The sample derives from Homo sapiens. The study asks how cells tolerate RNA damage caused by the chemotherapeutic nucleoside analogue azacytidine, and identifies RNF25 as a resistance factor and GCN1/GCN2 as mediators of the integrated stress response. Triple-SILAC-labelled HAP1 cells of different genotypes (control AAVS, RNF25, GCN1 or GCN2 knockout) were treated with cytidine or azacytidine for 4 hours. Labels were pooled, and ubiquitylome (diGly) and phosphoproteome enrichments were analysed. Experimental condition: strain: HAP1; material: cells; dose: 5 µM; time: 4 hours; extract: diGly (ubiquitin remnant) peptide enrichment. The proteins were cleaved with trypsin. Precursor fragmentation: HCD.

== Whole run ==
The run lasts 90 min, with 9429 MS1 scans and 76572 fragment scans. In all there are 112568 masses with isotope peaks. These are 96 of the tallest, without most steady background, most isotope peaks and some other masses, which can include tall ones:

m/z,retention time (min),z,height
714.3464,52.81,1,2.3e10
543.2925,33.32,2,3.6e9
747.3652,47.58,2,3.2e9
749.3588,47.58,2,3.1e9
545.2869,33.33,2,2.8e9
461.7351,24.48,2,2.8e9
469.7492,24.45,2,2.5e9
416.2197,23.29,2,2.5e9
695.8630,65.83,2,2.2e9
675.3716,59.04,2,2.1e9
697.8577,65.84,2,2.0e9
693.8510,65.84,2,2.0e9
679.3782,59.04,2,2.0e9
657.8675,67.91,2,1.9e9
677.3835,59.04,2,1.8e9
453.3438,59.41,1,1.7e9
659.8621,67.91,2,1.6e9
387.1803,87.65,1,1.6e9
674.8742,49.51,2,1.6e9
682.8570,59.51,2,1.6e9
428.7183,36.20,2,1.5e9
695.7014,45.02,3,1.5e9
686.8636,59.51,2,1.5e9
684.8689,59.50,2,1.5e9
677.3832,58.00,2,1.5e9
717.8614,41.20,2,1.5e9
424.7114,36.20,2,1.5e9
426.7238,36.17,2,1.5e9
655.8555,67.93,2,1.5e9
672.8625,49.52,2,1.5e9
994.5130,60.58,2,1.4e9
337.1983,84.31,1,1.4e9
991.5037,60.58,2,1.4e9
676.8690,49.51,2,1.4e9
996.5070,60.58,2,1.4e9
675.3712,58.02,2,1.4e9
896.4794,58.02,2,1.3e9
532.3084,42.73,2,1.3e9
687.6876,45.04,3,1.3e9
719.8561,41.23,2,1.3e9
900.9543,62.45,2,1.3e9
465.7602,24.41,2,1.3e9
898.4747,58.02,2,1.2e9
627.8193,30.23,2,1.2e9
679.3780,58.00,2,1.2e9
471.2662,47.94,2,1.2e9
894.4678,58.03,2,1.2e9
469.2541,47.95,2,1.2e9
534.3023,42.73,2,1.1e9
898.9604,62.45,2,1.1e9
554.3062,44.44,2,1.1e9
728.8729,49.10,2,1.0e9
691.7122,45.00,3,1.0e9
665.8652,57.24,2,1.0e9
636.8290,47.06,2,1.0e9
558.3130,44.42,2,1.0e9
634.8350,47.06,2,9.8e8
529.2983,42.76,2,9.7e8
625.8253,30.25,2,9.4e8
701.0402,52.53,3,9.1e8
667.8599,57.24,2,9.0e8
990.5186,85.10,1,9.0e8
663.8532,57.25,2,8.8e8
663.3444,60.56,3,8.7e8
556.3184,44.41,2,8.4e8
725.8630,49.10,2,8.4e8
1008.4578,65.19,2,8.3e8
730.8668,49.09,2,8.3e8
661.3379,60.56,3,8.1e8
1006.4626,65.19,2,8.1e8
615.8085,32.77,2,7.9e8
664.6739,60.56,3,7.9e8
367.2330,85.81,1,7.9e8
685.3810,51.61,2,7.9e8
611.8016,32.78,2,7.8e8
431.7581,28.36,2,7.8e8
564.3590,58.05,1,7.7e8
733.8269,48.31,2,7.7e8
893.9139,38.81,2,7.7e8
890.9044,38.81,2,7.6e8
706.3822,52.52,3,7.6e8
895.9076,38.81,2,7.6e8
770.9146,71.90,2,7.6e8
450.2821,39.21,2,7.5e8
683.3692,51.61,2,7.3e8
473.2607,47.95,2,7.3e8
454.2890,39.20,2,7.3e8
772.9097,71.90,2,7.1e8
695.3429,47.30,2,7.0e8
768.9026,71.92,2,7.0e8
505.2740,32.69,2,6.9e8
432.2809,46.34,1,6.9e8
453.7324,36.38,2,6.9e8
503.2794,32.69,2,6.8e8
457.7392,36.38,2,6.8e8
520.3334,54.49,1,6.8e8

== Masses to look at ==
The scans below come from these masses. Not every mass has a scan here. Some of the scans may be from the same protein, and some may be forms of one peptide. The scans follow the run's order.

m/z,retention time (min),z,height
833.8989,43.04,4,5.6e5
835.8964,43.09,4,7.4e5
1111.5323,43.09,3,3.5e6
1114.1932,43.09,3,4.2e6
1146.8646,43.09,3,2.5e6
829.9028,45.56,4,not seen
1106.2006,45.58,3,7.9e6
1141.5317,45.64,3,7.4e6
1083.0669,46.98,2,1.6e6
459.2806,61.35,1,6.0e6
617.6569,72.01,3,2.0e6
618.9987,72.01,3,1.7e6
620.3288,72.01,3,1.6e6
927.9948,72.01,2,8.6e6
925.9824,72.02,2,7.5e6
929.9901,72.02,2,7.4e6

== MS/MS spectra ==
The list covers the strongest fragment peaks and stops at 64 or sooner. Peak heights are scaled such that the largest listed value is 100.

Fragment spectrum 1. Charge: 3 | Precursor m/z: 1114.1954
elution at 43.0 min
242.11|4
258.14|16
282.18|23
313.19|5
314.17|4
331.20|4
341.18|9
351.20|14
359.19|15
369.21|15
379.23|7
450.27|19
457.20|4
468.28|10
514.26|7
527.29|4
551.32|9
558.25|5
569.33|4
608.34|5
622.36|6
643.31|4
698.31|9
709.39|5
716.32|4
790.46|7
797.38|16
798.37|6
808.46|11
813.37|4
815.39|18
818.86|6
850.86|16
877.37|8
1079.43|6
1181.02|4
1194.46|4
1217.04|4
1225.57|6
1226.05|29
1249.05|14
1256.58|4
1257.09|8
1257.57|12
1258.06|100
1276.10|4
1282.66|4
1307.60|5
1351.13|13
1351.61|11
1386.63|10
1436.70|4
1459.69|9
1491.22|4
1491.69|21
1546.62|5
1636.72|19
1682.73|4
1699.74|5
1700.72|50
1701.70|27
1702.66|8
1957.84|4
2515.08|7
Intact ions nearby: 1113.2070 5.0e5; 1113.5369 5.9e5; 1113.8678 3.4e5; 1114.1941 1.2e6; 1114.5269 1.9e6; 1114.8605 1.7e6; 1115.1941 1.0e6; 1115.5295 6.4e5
First choice: TVGTPIASVPGSTNTGTVPGSEK[Label:13C(6)15N(2)]DSDSM[Oxidation]ETEEK[Label:13C(6)15N(2)]
Certainty: 99%
Source protein: 26S proteasome non-ATPase regulatory subunit 1 (PSMD1, Q99460)
Labelled peaks:
y4+	514.26
y5+	643.31
y7+	877.37
y9+	1079.43
y10+	1194.46
y13+	1546.62
y15+	1700.72
y15++	850.86
y18+	1957.84
y22++	1181.02
y24+	2515.08
y24++	1258.06
y25++	1307.60
y27++	1386.63
y29++	1491.69
b3+	258.14
b4+	359.19
b6+	569.33
b14+	1282.66
b27++	1276.10
y7-CH4SO+	813.37
y15-CH4SO+	1636.72
y15-H2O+	1682.73
y15-CH4SO++	818.86
y24-CH4SO++	1226.05
y24-H2O++	1249.05
y29-CH4SO++	1459.69
b4-H2O+	341.18
b6-H2O+	551.32
b7-H2O+	622.36
b8-H2O+	709.39
b9-H2O+	808.46
a4+	331.20
internal PGS	242.11
internal PIA	282.18
internal GTPI	369.21
internal PGSTN	457.20
internal PIASV	468.28
internal PGSTNT	558.25

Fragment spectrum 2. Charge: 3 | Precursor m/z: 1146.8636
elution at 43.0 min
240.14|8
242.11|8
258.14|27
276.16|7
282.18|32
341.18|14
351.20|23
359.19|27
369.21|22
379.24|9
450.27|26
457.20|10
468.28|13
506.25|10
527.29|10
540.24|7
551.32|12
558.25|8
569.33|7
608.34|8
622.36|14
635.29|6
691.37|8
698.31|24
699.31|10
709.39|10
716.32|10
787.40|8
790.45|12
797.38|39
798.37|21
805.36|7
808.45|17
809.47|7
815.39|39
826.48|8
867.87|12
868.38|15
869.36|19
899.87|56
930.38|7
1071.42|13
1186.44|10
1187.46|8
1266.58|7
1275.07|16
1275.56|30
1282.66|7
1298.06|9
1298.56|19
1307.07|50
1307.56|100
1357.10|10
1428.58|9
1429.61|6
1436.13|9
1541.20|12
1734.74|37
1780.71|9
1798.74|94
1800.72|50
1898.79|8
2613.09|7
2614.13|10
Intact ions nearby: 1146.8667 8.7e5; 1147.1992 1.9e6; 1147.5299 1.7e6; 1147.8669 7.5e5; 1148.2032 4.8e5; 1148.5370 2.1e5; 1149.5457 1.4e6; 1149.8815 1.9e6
Relative to scan 1, this peptide measures about 98.00 Da heavier. Shared peaks include that scan's b3+, b4+, b6+ and b14+. Moved by the same mass, divided by the ion's charge: scan 1's y15+ to 1798.74, y15++ to 899.87, y24+ to 2613.09, y24++ to 1307.07.
First choice: TVGTPIASVPGSTNTGTVPGSEK[GG]DSDSM[Oxidation]ETEEK
Certainty: 90%
Source protein: 26S proteasome non-ATPase regulatory subunit 1 (PSMD1, Q99460)
Labelled peaks:
y2+	276.16
y4+	506.25
y5+	635.29
y7+	869.36
y9+	1071.42
y10+	1186.44
y11+	1428.58
y15+	1798.74
y15++	899.87
y24+	2613.09
y24++	1307.07
b3+	258.14
b4+	359.19
b6+	569.33
b9+	826.48
b14+	1282.66
y7-CH4SO+	805.36
y15-CH4SO+	1734.74
y15-H2O+	1780.71
y15-CH4SO++	867.87
y24-H2O++	1298.06
y24-NH3++	1298.56
b3-H2O+	240.14
b4-H2O+	341.18
b6-H2O+	551.32
b7-H2O+	622.36
b8-H2O+	709.39
b9-H2O+	808.45
internal PGS	242.11
internal PIA	282.18
internal GTPI	369.21
internal PIASV	468.28
internal PGSTNT	558.25
y15-CH4SO++ isotope	868.38
y24++ isotope	1307.56

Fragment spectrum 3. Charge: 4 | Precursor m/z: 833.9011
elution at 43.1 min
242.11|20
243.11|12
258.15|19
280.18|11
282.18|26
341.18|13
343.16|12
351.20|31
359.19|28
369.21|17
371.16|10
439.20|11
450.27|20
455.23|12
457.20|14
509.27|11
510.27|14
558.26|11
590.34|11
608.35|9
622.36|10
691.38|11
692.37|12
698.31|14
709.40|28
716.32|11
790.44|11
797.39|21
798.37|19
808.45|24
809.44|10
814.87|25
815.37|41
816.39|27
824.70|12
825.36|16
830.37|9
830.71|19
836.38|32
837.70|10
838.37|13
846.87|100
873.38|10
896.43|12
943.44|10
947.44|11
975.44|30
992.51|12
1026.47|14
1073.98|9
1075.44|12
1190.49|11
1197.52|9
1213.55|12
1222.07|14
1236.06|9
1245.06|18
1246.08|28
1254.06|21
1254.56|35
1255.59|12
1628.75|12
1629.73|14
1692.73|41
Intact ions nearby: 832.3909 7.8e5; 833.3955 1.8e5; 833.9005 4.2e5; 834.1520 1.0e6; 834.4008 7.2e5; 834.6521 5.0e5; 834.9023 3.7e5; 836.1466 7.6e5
Compared with scan 1, this peptide measures about 7.99 Da lighter. Recurring here: that scan's b3+ and b4+. Shifted by that mass, divided by the ion's charge: scan 1's y15+ to 1692.73, y15++ to 846.87, y24++ to 1254.06.
First choice: TVGTPIASVPGSTNTGTVPGSEK[Label:2H(4)]DSDSM[Oxidation]ETEEK[Label:2H(4)]
Certainty: 90%
Source protein: 26S proteasome non-ATPase regulatory subunit 1 (PSMD1, Q99460)
Labelled peaks:
y2+	280.18
y4+	510.27
y7+	873.38
y9+	1075.44
y15+	1692.73
y15++	846.87
y18++	975.44
y24++	1254.06
y24+++	836.38
b3+	258.15
b4+	359.19
y15-CH4SO+	1628.75
y15-CH4SO++	814.87
y15-NH3++	838.37
y18-CH4SO++	943.44
y20-H2O++	1073.98
y24-CH4SO++	1222.07
y24-H2O++	1245.06
b4-H2O+	341.18
b7-H2O+	622.36
b8-H2O+	709.40
b9-H2O+	808.45
internal PGS	242.11
internal PIA	282.18
internal PGST	343.16
internal GTPI	369.21
internal PGSTN	457.20
y15-CH4SO++ isotope	815.37
y24++ isotope	1254.56

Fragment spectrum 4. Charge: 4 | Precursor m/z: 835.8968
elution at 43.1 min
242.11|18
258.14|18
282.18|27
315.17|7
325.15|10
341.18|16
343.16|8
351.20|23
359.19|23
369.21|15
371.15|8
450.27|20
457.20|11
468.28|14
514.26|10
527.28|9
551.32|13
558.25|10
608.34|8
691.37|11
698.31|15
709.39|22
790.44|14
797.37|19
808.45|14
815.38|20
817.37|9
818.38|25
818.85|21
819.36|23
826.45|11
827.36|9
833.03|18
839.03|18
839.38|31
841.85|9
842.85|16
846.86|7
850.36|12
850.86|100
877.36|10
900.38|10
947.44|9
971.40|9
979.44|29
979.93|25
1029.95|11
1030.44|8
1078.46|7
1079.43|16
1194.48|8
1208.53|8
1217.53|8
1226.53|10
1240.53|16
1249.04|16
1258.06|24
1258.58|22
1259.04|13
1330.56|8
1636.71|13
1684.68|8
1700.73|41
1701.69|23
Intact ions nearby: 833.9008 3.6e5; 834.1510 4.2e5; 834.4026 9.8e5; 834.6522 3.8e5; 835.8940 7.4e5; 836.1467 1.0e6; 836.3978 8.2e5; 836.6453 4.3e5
Same neutral mass as scan 1, at another charge and at about the same time. Shared peaks include that scan's b3+, b4+, y4+, y7+, y9+, y15+, y15++ and y24++.
First choice: TVGTPIASVPGSTNTGTVPGSEK[Label:13C(6)15N(2)]DSDSM[Oxidation]ETEEK[Label:13C(6)15N(2)]
Certainty: 90%
Source protein: 26S proteasome non-ATPase regulatory subunit 1 (PSMD1, Q99460)
Labelled peaks:
y4+	514.26
y7+	877.36
y9+	1079.43
y11+	1330.56
y15+	1700.73
y15++	850.86
y16++	900.38
y18++	979.44
y19++	1029.95
y24++	1258.06
y24+++	839.03
b3+	258.14
b4+	359.19
b9+	826.45
y15-CH4SO+	1636.71
y15-H2O++	841.85
y20-NH3++	1078.46
y24-H2O++	1249.04
b4-H2O+	341.18
b6-H2O+	551.32
b8-H2O+	709.39
b9-H2O+	808.45
internal PGS	242.11
internal PIA	282.18
internal PGST	343.16
internal GTPI	369.21
internal PGSE	371.15
internal PGSTN	457.20
internal PIASV	468.28
internal PGSTNT	558.25

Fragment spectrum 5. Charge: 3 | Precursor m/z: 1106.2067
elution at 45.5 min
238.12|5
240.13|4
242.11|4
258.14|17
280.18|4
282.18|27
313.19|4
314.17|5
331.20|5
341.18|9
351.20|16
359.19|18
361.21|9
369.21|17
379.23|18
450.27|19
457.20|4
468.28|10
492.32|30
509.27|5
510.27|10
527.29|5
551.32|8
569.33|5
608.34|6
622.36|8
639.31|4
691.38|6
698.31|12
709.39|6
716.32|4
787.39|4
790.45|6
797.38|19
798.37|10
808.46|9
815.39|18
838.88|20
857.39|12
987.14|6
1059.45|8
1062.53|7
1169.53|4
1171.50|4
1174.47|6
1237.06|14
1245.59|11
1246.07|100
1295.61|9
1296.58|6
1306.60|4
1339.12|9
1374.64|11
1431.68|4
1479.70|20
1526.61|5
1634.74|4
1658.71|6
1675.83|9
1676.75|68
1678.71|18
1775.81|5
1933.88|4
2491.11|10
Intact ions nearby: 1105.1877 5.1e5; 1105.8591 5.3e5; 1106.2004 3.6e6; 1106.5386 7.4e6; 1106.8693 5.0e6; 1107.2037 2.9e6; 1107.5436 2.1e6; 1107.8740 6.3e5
Against scan 3, this peptide measures about 15.98 Da lighter. Shared peaks include scan 3's b3+, b4+, y2+ and y4+. Shifted by that mass, divided by the ion's charge: that scan's y9+ to 1059.45, y15+ to 1676.75, y15++ to 838.88, y24++ to 1246.07.
First choice: TVGTPIASVPGSTNTGTVPGSEK[Label:2H(4)]DSDSMETEEK[Label:2H(4)]
Certainty: 99%
Source protein: 26S proteasome non-ATPase regulatory subunit 1 (PSMD1, Q99460)
Labelled peaks:
y2+	280.18
y4+	510.27
y5+	639.31
y7+	857.39
y9+	1059.45
y10+	1174.47
y11+	1306.60
y15+	1676.75
y15++	838.88
y16+	1775.81
y18+	1933.88
y24+	2491.11
y24++	1246.07
y25++	1295.61
y26++	1339.12
y27++	1374.64
y29++	1479.70
b3+	258.14
b4+	359.19
b6+	569.33
y24-H2O++	1237.06
b3-H2O+	240.13
b4-H2O+	341.18
b6-H2O+	551.32
b7-H2O+	622.36
b8-H2O+	709.39
b9-H2O+	808.46
a4+	331.20
internal PGS	242.11
internal PIA	282.18
internal GTPI	369.21
internal PGSTN	457.20
internal PIASV	468.28

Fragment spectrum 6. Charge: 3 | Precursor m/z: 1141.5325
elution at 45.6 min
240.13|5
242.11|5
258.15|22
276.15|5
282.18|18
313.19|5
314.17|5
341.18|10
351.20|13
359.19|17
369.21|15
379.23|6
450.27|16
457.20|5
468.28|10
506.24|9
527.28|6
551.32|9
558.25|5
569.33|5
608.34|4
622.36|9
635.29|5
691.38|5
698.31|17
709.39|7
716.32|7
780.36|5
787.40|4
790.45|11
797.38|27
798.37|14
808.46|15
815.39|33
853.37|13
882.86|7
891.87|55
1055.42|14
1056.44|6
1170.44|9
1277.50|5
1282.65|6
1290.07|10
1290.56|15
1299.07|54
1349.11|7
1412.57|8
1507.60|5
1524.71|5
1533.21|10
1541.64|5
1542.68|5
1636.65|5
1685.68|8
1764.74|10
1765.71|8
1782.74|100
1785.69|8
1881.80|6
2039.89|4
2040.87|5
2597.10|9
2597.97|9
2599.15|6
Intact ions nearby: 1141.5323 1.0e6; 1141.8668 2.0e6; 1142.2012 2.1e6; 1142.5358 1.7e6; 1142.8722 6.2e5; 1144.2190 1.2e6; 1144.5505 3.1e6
Relative to scan 2, this peptide measures about 15.99 Da lighter. The peaks in common include that scan's b3+, b4+, b6+, b14+, y2+, y4+ and y5+. Moved by the same mass: that scan's y7+ to 853.37, y9+ to 1055.42, y10+ to 1170.44, y11+ to 1412.57, y15+ to 1782.74.
First choice: TVGTPIASVPGSTNTGTVPGSEK[GG]DSDSMETEEK
Certainty: 99%
Source protein: 26S proteasome non-ATPase regulatory subunit 1 (PSMD1, Q99460)
Labelled peaks:
y2+	276.15
y4+	506.24
y5+	635.29
y7+	853.37
y9+	1055.42
y10+	1170.44
y11+	1412.57
y12+	1541.64
y14+	1685.68
y15+	1782.74
y15++	891.87
y16+	1881.80
y18+	2039.89
y24+	2597.10
y24++	1299.07
b3+	258.15
b4+	359.19
b6+	569.33
b14+	1282.65
y15-H2O+	1764.74
y15-NH3+	1765.71
y15-H2O++	882.86
y24-H2O++	1290.07
y24-NH3++	1290.56
b3-H2O+	240.13
b4-H2O+	341.18
b6-H2O+	551.32
b7-H2O+	622.36
b8-H2O+	709.39
b9-H2O+	808.46
internal PGS	242.11
internal PIA	282.18
internal GTPI	369.21
internal PGSTN	457.20
internal PIASV	468.28
internal PGSTNT	558.25

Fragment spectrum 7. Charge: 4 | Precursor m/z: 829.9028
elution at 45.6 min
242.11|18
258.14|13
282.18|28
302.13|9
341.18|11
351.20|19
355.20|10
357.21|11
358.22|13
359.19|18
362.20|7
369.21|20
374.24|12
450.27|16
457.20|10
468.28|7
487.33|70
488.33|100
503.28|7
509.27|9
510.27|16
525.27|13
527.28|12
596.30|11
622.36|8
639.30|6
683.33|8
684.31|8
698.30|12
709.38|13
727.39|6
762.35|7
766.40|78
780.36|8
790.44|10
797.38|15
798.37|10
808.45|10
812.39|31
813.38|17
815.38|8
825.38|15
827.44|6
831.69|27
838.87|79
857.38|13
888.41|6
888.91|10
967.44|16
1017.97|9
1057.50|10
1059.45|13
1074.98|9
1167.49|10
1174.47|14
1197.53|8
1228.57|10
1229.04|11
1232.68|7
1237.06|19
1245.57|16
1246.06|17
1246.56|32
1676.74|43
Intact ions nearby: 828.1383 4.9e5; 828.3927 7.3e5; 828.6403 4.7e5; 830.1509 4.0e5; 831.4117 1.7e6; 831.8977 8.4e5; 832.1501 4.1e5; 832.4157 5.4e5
The same neutral mass as scan 5, in a different charge state and at about the same time. Shared peaks include scan 5's y4+, y5+, y7+, y9+, y10+, y15+, y15++ and y24++.
First choice: TVGTPIASVPGSTNTGTVPGSEK[Label:2H(4)]DSDSMETEEK[Label:2H(4)]
Certainty: 90%
Source protein: 26S proteasome non-ATPase regulatory subunit 1 (PSMD1, Q99460)
Labelled peaks:
y4+	510.27
y5+	639.30
y7+	857.38
y9+	1059.45
y10+	1174.47
y15+	1676.74
y15++	838.87
y16++	888.41
y18++	967.44
y19++	1017.97
y20++	1074.98
y23++	1197.53
y24++	1246.06
b3+	258.14
b4+	359.19
b8+	727.39
y24-H2O++	1237.06
b4-H2O+	341.18
b7-H2O+	622.36
b8-H2O+	709.38
b9-H2O+	808.45
internal PGS	242.11
internal PIA	282.18
internal VGTP	355.20
internal GTPI	369.21
internal PGSTN	457.20
internal PIASV	468.28
y16++ isotope	888.91
y24++ isotope	1246.56

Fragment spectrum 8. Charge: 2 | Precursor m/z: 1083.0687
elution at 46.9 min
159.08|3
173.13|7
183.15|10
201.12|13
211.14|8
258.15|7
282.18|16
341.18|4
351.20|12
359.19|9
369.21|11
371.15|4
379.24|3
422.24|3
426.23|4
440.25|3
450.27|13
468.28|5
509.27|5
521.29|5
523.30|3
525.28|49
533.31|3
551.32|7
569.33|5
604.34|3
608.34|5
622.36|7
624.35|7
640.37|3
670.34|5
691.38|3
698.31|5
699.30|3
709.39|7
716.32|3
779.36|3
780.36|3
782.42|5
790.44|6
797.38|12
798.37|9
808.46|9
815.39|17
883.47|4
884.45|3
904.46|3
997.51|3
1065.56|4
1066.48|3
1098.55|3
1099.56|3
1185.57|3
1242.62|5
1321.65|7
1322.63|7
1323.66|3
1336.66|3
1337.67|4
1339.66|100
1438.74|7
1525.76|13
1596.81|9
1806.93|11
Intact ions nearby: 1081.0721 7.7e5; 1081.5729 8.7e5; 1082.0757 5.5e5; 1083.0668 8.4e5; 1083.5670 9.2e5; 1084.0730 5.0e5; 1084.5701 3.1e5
Against scan 4, the neutral mass is about 1175.44 Da lighter. Shared peaks include scan 4's b3+ and b4+. Moved by the same mass, divided by the ion's charge: scan 4's y24++ to 670.34 (y14++ here).
First choice: TVGTPIASVPGSTNTGTVPGSEK[Label:13C(6)15N(2)]
Certainty: 99%
Source protein: 26S proteasome non-ATPase regulatory subunit 1 (PSMD1, Q99460)
Labelled peaks:
y5+	525.28
y6+	624.35
y8+	782.42
y9+	883.47
y10+	997.51
y11+	1098.55
y12+	1185.57
y13+	1242.62
y14+	1339.66
y14++	670.34
y15+	1438.74
y16+	1525.76
y17+	1596.81
y19+	1806.93
b2+	201.12
b3+	258.15
b4+	359.19
b6+	569.33
b7+	640.37
y14-H2O+	1321.65
y14-NH3+	1322.63
b4-H2O+	341.18
b6-H2O+	551.32
b7-H2O+	622.36
b8-H2O+	709.39
b9-H2O+	808.46
a2+	173.13
internal GT	159.08
internal PI-CO	183.15
internal PI	211.14
internal PIA	282.18
internal GTPI	369.21
internal PIASV	468.28
y11+ isotope	1099.56

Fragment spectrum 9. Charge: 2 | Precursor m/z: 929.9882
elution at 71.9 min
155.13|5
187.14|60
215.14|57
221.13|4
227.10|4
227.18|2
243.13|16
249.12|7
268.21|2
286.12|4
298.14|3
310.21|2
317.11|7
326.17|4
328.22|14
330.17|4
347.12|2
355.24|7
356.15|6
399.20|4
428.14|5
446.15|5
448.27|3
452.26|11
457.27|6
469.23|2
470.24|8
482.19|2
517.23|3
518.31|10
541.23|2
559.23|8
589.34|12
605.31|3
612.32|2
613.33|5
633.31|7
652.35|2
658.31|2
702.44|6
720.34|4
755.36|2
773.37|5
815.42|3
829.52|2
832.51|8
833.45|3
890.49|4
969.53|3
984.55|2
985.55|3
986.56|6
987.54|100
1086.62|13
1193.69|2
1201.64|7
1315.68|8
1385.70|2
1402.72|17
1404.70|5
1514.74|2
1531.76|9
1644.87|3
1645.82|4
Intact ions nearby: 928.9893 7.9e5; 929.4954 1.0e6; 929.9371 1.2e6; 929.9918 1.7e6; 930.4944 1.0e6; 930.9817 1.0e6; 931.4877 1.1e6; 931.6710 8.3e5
First choice: TILESNDVPGMLAYSLK[Label:13C(6)15N(2)]
Certainty: 99%
Source protein: 26S proteasome non-ATPase regulatory subunit 1 (PSMD1, Q99460)
Labelled peaks:
y1+	155.13
y2+	268.21
y3+	355.24
y4+	518.31
y5+	589.34
y8+	890.49
y9+	987.54
y10+	1086.62
y11+	1201.64
y12+	1315.68
y13+	1402.72
y14+	1531.76
b2+	215.14
b3+	328.22
b4+	457.27
b7+	773.37
y9-H2O+	969.53
y13-NH3+	1385.70
y14-NH3+	1514.74
b3-H2O+	310.21
b7-H2O+	755.36
a2+	187.14
internal IL	227.18
internal LE	243.13
internal PGM	286.12
internal SND	317.11
internal LES	330.17
internal PGML	399.20
internal ESND	446.15
internal PGMLA	470.24
internal PGMLAY	633.31

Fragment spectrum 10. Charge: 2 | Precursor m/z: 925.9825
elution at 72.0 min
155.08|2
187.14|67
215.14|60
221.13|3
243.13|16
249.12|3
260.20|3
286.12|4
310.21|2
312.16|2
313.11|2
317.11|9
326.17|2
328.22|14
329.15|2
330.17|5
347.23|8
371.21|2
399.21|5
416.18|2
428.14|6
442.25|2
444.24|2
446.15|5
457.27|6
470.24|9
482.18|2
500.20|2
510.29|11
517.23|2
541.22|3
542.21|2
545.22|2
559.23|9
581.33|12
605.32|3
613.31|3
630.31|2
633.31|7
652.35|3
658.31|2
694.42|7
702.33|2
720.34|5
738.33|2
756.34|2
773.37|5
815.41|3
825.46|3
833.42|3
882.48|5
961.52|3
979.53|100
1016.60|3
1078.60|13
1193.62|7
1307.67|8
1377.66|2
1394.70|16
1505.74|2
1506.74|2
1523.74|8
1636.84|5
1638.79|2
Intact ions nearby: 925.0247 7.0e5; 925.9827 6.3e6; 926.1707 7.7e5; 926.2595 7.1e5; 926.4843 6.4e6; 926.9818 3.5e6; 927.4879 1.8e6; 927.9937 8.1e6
Relative to scan 9, the neutral mass is about 8.01 Da lighter. Shared peaks include scan 9's b2+, b3+, b4+ and b7+. Shifted by that mass: scan 9's y2+ to 260.20, y3+ to 347.23, y4+ to 510.29, y5+ to 581.33, y8+ to 882.48.
First choice: TILESNDVPGMLAYSLK
Certainty: 99%
Source protein: 26S proteasome non-ATPase regulatory subunit 1 (PSMD1, Q99460)
Labelled peaks:
y2+	260.20
y3+	347.23
y4+	510.29
y5+	581.33
y6+	694.42
y7+	825.46
y8+	882.48
y9+	979.53
y10+	1078.60
y11+	1193.62
y12+	1307.67
y13+	1394.70
y14+	1523.74
y15+	1636.84
b2+	215.14
b3+	328.22
b4+	457.27
b7+	773.37
y9-H2O+	961.52
y13-NH3+	1377.66
y14-H2O+	1505.74
b3-H2O+	310.21
b7-NH3+	756.34
a2+	187.14
internal PG	155.08
internal LE	243.13
internal PGM	286.12
internal DVP	312.16
internal SND	317.11
internal NDV	329.15
internal LES	330.17
internal PGML	399.21
internal SNDV	416.18
internal ESND	446.15
internal PGMLA	470.24
internal PGMLAY	633.31
y14-H2O+ isotope	1506.74

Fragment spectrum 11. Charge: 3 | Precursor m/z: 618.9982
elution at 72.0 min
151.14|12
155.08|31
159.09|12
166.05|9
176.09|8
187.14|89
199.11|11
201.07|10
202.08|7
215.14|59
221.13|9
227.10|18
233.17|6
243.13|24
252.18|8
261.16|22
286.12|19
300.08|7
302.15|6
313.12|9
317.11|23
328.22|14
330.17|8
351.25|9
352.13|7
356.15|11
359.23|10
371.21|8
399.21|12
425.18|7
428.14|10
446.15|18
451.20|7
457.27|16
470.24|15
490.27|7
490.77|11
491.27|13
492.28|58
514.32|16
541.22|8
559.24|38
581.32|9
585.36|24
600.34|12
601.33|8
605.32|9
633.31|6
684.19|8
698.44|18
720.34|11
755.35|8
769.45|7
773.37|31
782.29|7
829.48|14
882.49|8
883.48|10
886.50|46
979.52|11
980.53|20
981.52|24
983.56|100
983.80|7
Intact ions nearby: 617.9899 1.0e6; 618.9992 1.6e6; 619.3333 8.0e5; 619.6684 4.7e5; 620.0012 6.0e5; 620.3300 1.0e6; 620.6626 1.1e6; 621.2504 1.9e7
Relative to scan 10, the neutral mass is about 4.02 Da heavier. Recurring here: scan 10's b2+, b3+, b4+ and b7+. Shifted by that mass: scan 10's y3+ to 351.25, y4+ to 514.32, y5+ to 585.36, y6+ to 698.44, y7+ to 829.48.
First choice: TILESNDVPGMLAYSLK[Label:2H(4)]
Certainty: 99%
Source protein: 26S proteasome non-ATPase regulatory subunit 1 (PSMD1, Q99460)
Labelled peaks:
y1+	151.14
y3+	351.25
y4+	514.32
y5+	585.36
y6+	698.44
y7+	829.48
y8+	886.50
y9+	983.56
y9++	492.28
b2+	215.14
b3+	328.22
b4+	457.27
b7+	773.37
b7-H2O+	755.35
a2+	187.14
internal PG	155.08
internal SN	202.08
internal LE	243.13
internal PGM	286.12
internal GML	302.15
internal SND	317.11
internal LES	330.17
internal PGML	399.21
internal ESND	446.15
internal PGMLA	470.24
internal PGMLAY	633.31

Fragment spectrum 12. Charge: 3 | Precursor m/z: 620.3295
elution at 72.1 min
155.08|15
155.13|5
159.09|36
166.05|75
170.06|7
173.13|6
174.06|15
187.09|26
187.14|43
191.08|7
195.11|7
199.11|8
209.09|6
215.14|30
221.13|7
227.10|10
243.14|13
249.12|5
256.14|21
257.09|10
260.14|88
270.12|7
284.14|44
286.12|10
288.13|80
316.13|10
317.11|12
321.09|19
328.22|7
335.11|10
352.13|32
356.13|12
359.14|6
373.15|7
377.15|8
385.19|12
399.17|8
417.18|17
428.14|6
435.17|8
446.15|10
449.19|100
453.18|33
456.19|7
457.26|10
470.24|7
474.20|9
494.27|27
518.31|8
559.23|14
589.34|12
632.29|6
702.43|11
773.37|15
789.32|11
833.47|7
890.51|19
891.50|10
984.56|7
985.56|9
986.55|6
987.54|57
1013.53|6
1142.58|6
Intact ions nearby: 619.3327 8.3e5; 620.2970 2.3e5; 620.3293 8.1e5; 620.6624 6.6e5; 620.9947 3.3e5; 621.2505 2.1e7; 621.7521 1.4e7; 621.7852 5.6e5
Same neutral mass as scan 9, at another charge and at about the same time. The peaks in common include that scan's b2+, b3+, b4+, b7+, y1+, y4+, y5+ and y9+.
First choice: TILESNDVPGMLAYSLK[Label:13C(6)15N(2)]
Certainty: 99%
Source protein: 26S proteasome non-ATPase regulatory subunit 1 (PSMD1, Q99460)
Labelled peaks:
y1+	155.13
y4+	518.31
y5+	589.34
y6+	702.43
y7+	833.47
y9+	987.54
y9++	494.27
b2+	215.14
b3+	328.22
b4+	457.26
b7+	773.37
a2+	187.14
internal PGM	286.12
internal SND	317.11
internal VPGM	385.19
internal ESND	446.15
internal PGMLA	470.24

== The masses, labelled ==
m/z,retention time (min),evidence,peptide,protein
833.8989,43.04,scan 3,TVGTPIASVPGSTNTGTVPGSEK[Label:2H(4)]DSDSM[Oxidation]ETEEK[Label:2H(4)],PSMD1
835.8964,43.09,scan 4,TVGTPIASVPGSTNTGTVPGSEK[Label:13C(6)15N(2)]DSDSM[Oxidation]ETEEK[Label:13C(6)15N(2)],PSMD1
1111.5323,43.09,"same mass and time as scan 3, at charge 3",TVGTPIASVPGSTNTGTVPGSEK[Label:2H(4)]DSDSM[Oxidation]ETEEK[Label:2H(4)],PSMD1
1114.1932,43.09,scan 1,TVGTPIASVPGSTNTGTVPGSEK[Label:13C(6)15N(2)]DSDSM[Oxidation]ETEEK[Label:13C(6)15N(2)],PSMD1
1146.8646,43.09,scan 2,TVGTPIASVPGSTNTGTVPGSEK[GG]DSDSM[Oxidation]ETEEK,PSMD1
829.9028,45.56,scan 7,TVGTPIASVPGSTNTGTVPGSEK[Label:2H(4)]DSDSMETEEK[Label:2H(4)],PSMD1
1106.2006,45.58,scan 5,TVGTPIASVPGSTNTGTVPGSEK[Label:2H(4)]DSDSMETEEK[Label:2H(4)],PSMD1
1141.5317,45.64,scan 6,TVGTPIASVPGSTNTGTVPGSEK[GG]DSDSMETEEK,PSMD1
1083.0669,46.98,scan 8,TVGTPIASVPGSTNTGTVPGSEK[Label:13C(6)15N(2)],PSMD1
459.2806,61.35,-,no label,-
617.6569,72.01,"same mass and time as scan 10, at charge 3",TILESNDVPGMLAYSLK,PSMD1
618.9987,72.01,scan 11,TILESNDVPGMLAYSLK[Label:2H(4)],PSMD1
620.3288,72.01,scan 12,TILESNDVPGMLAYSLK[Label:13C(6)15N(2)],PSMD1
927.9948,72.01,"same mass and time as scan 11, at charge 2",TILESNDVPGMLAYSLK[Label:2H(4)],PSMD1
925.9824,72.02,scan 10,TILESNDVPGMLAYSLK,PSMD1
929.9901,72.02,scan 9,TILESNDVPGMLAYSLK[Label:13C(6)15N(2)],PSMD1

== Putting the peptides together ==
- Scans 1, 2, 3, 4, 5, 6, 7, 8, 9, 10, 11 and 12: 3 peptides of 26S proteasome non-ATPase regulatory subunit 1 (PSMD1, Q99460). These scans cover residues 166-182 and 270-302 of its 953 residues.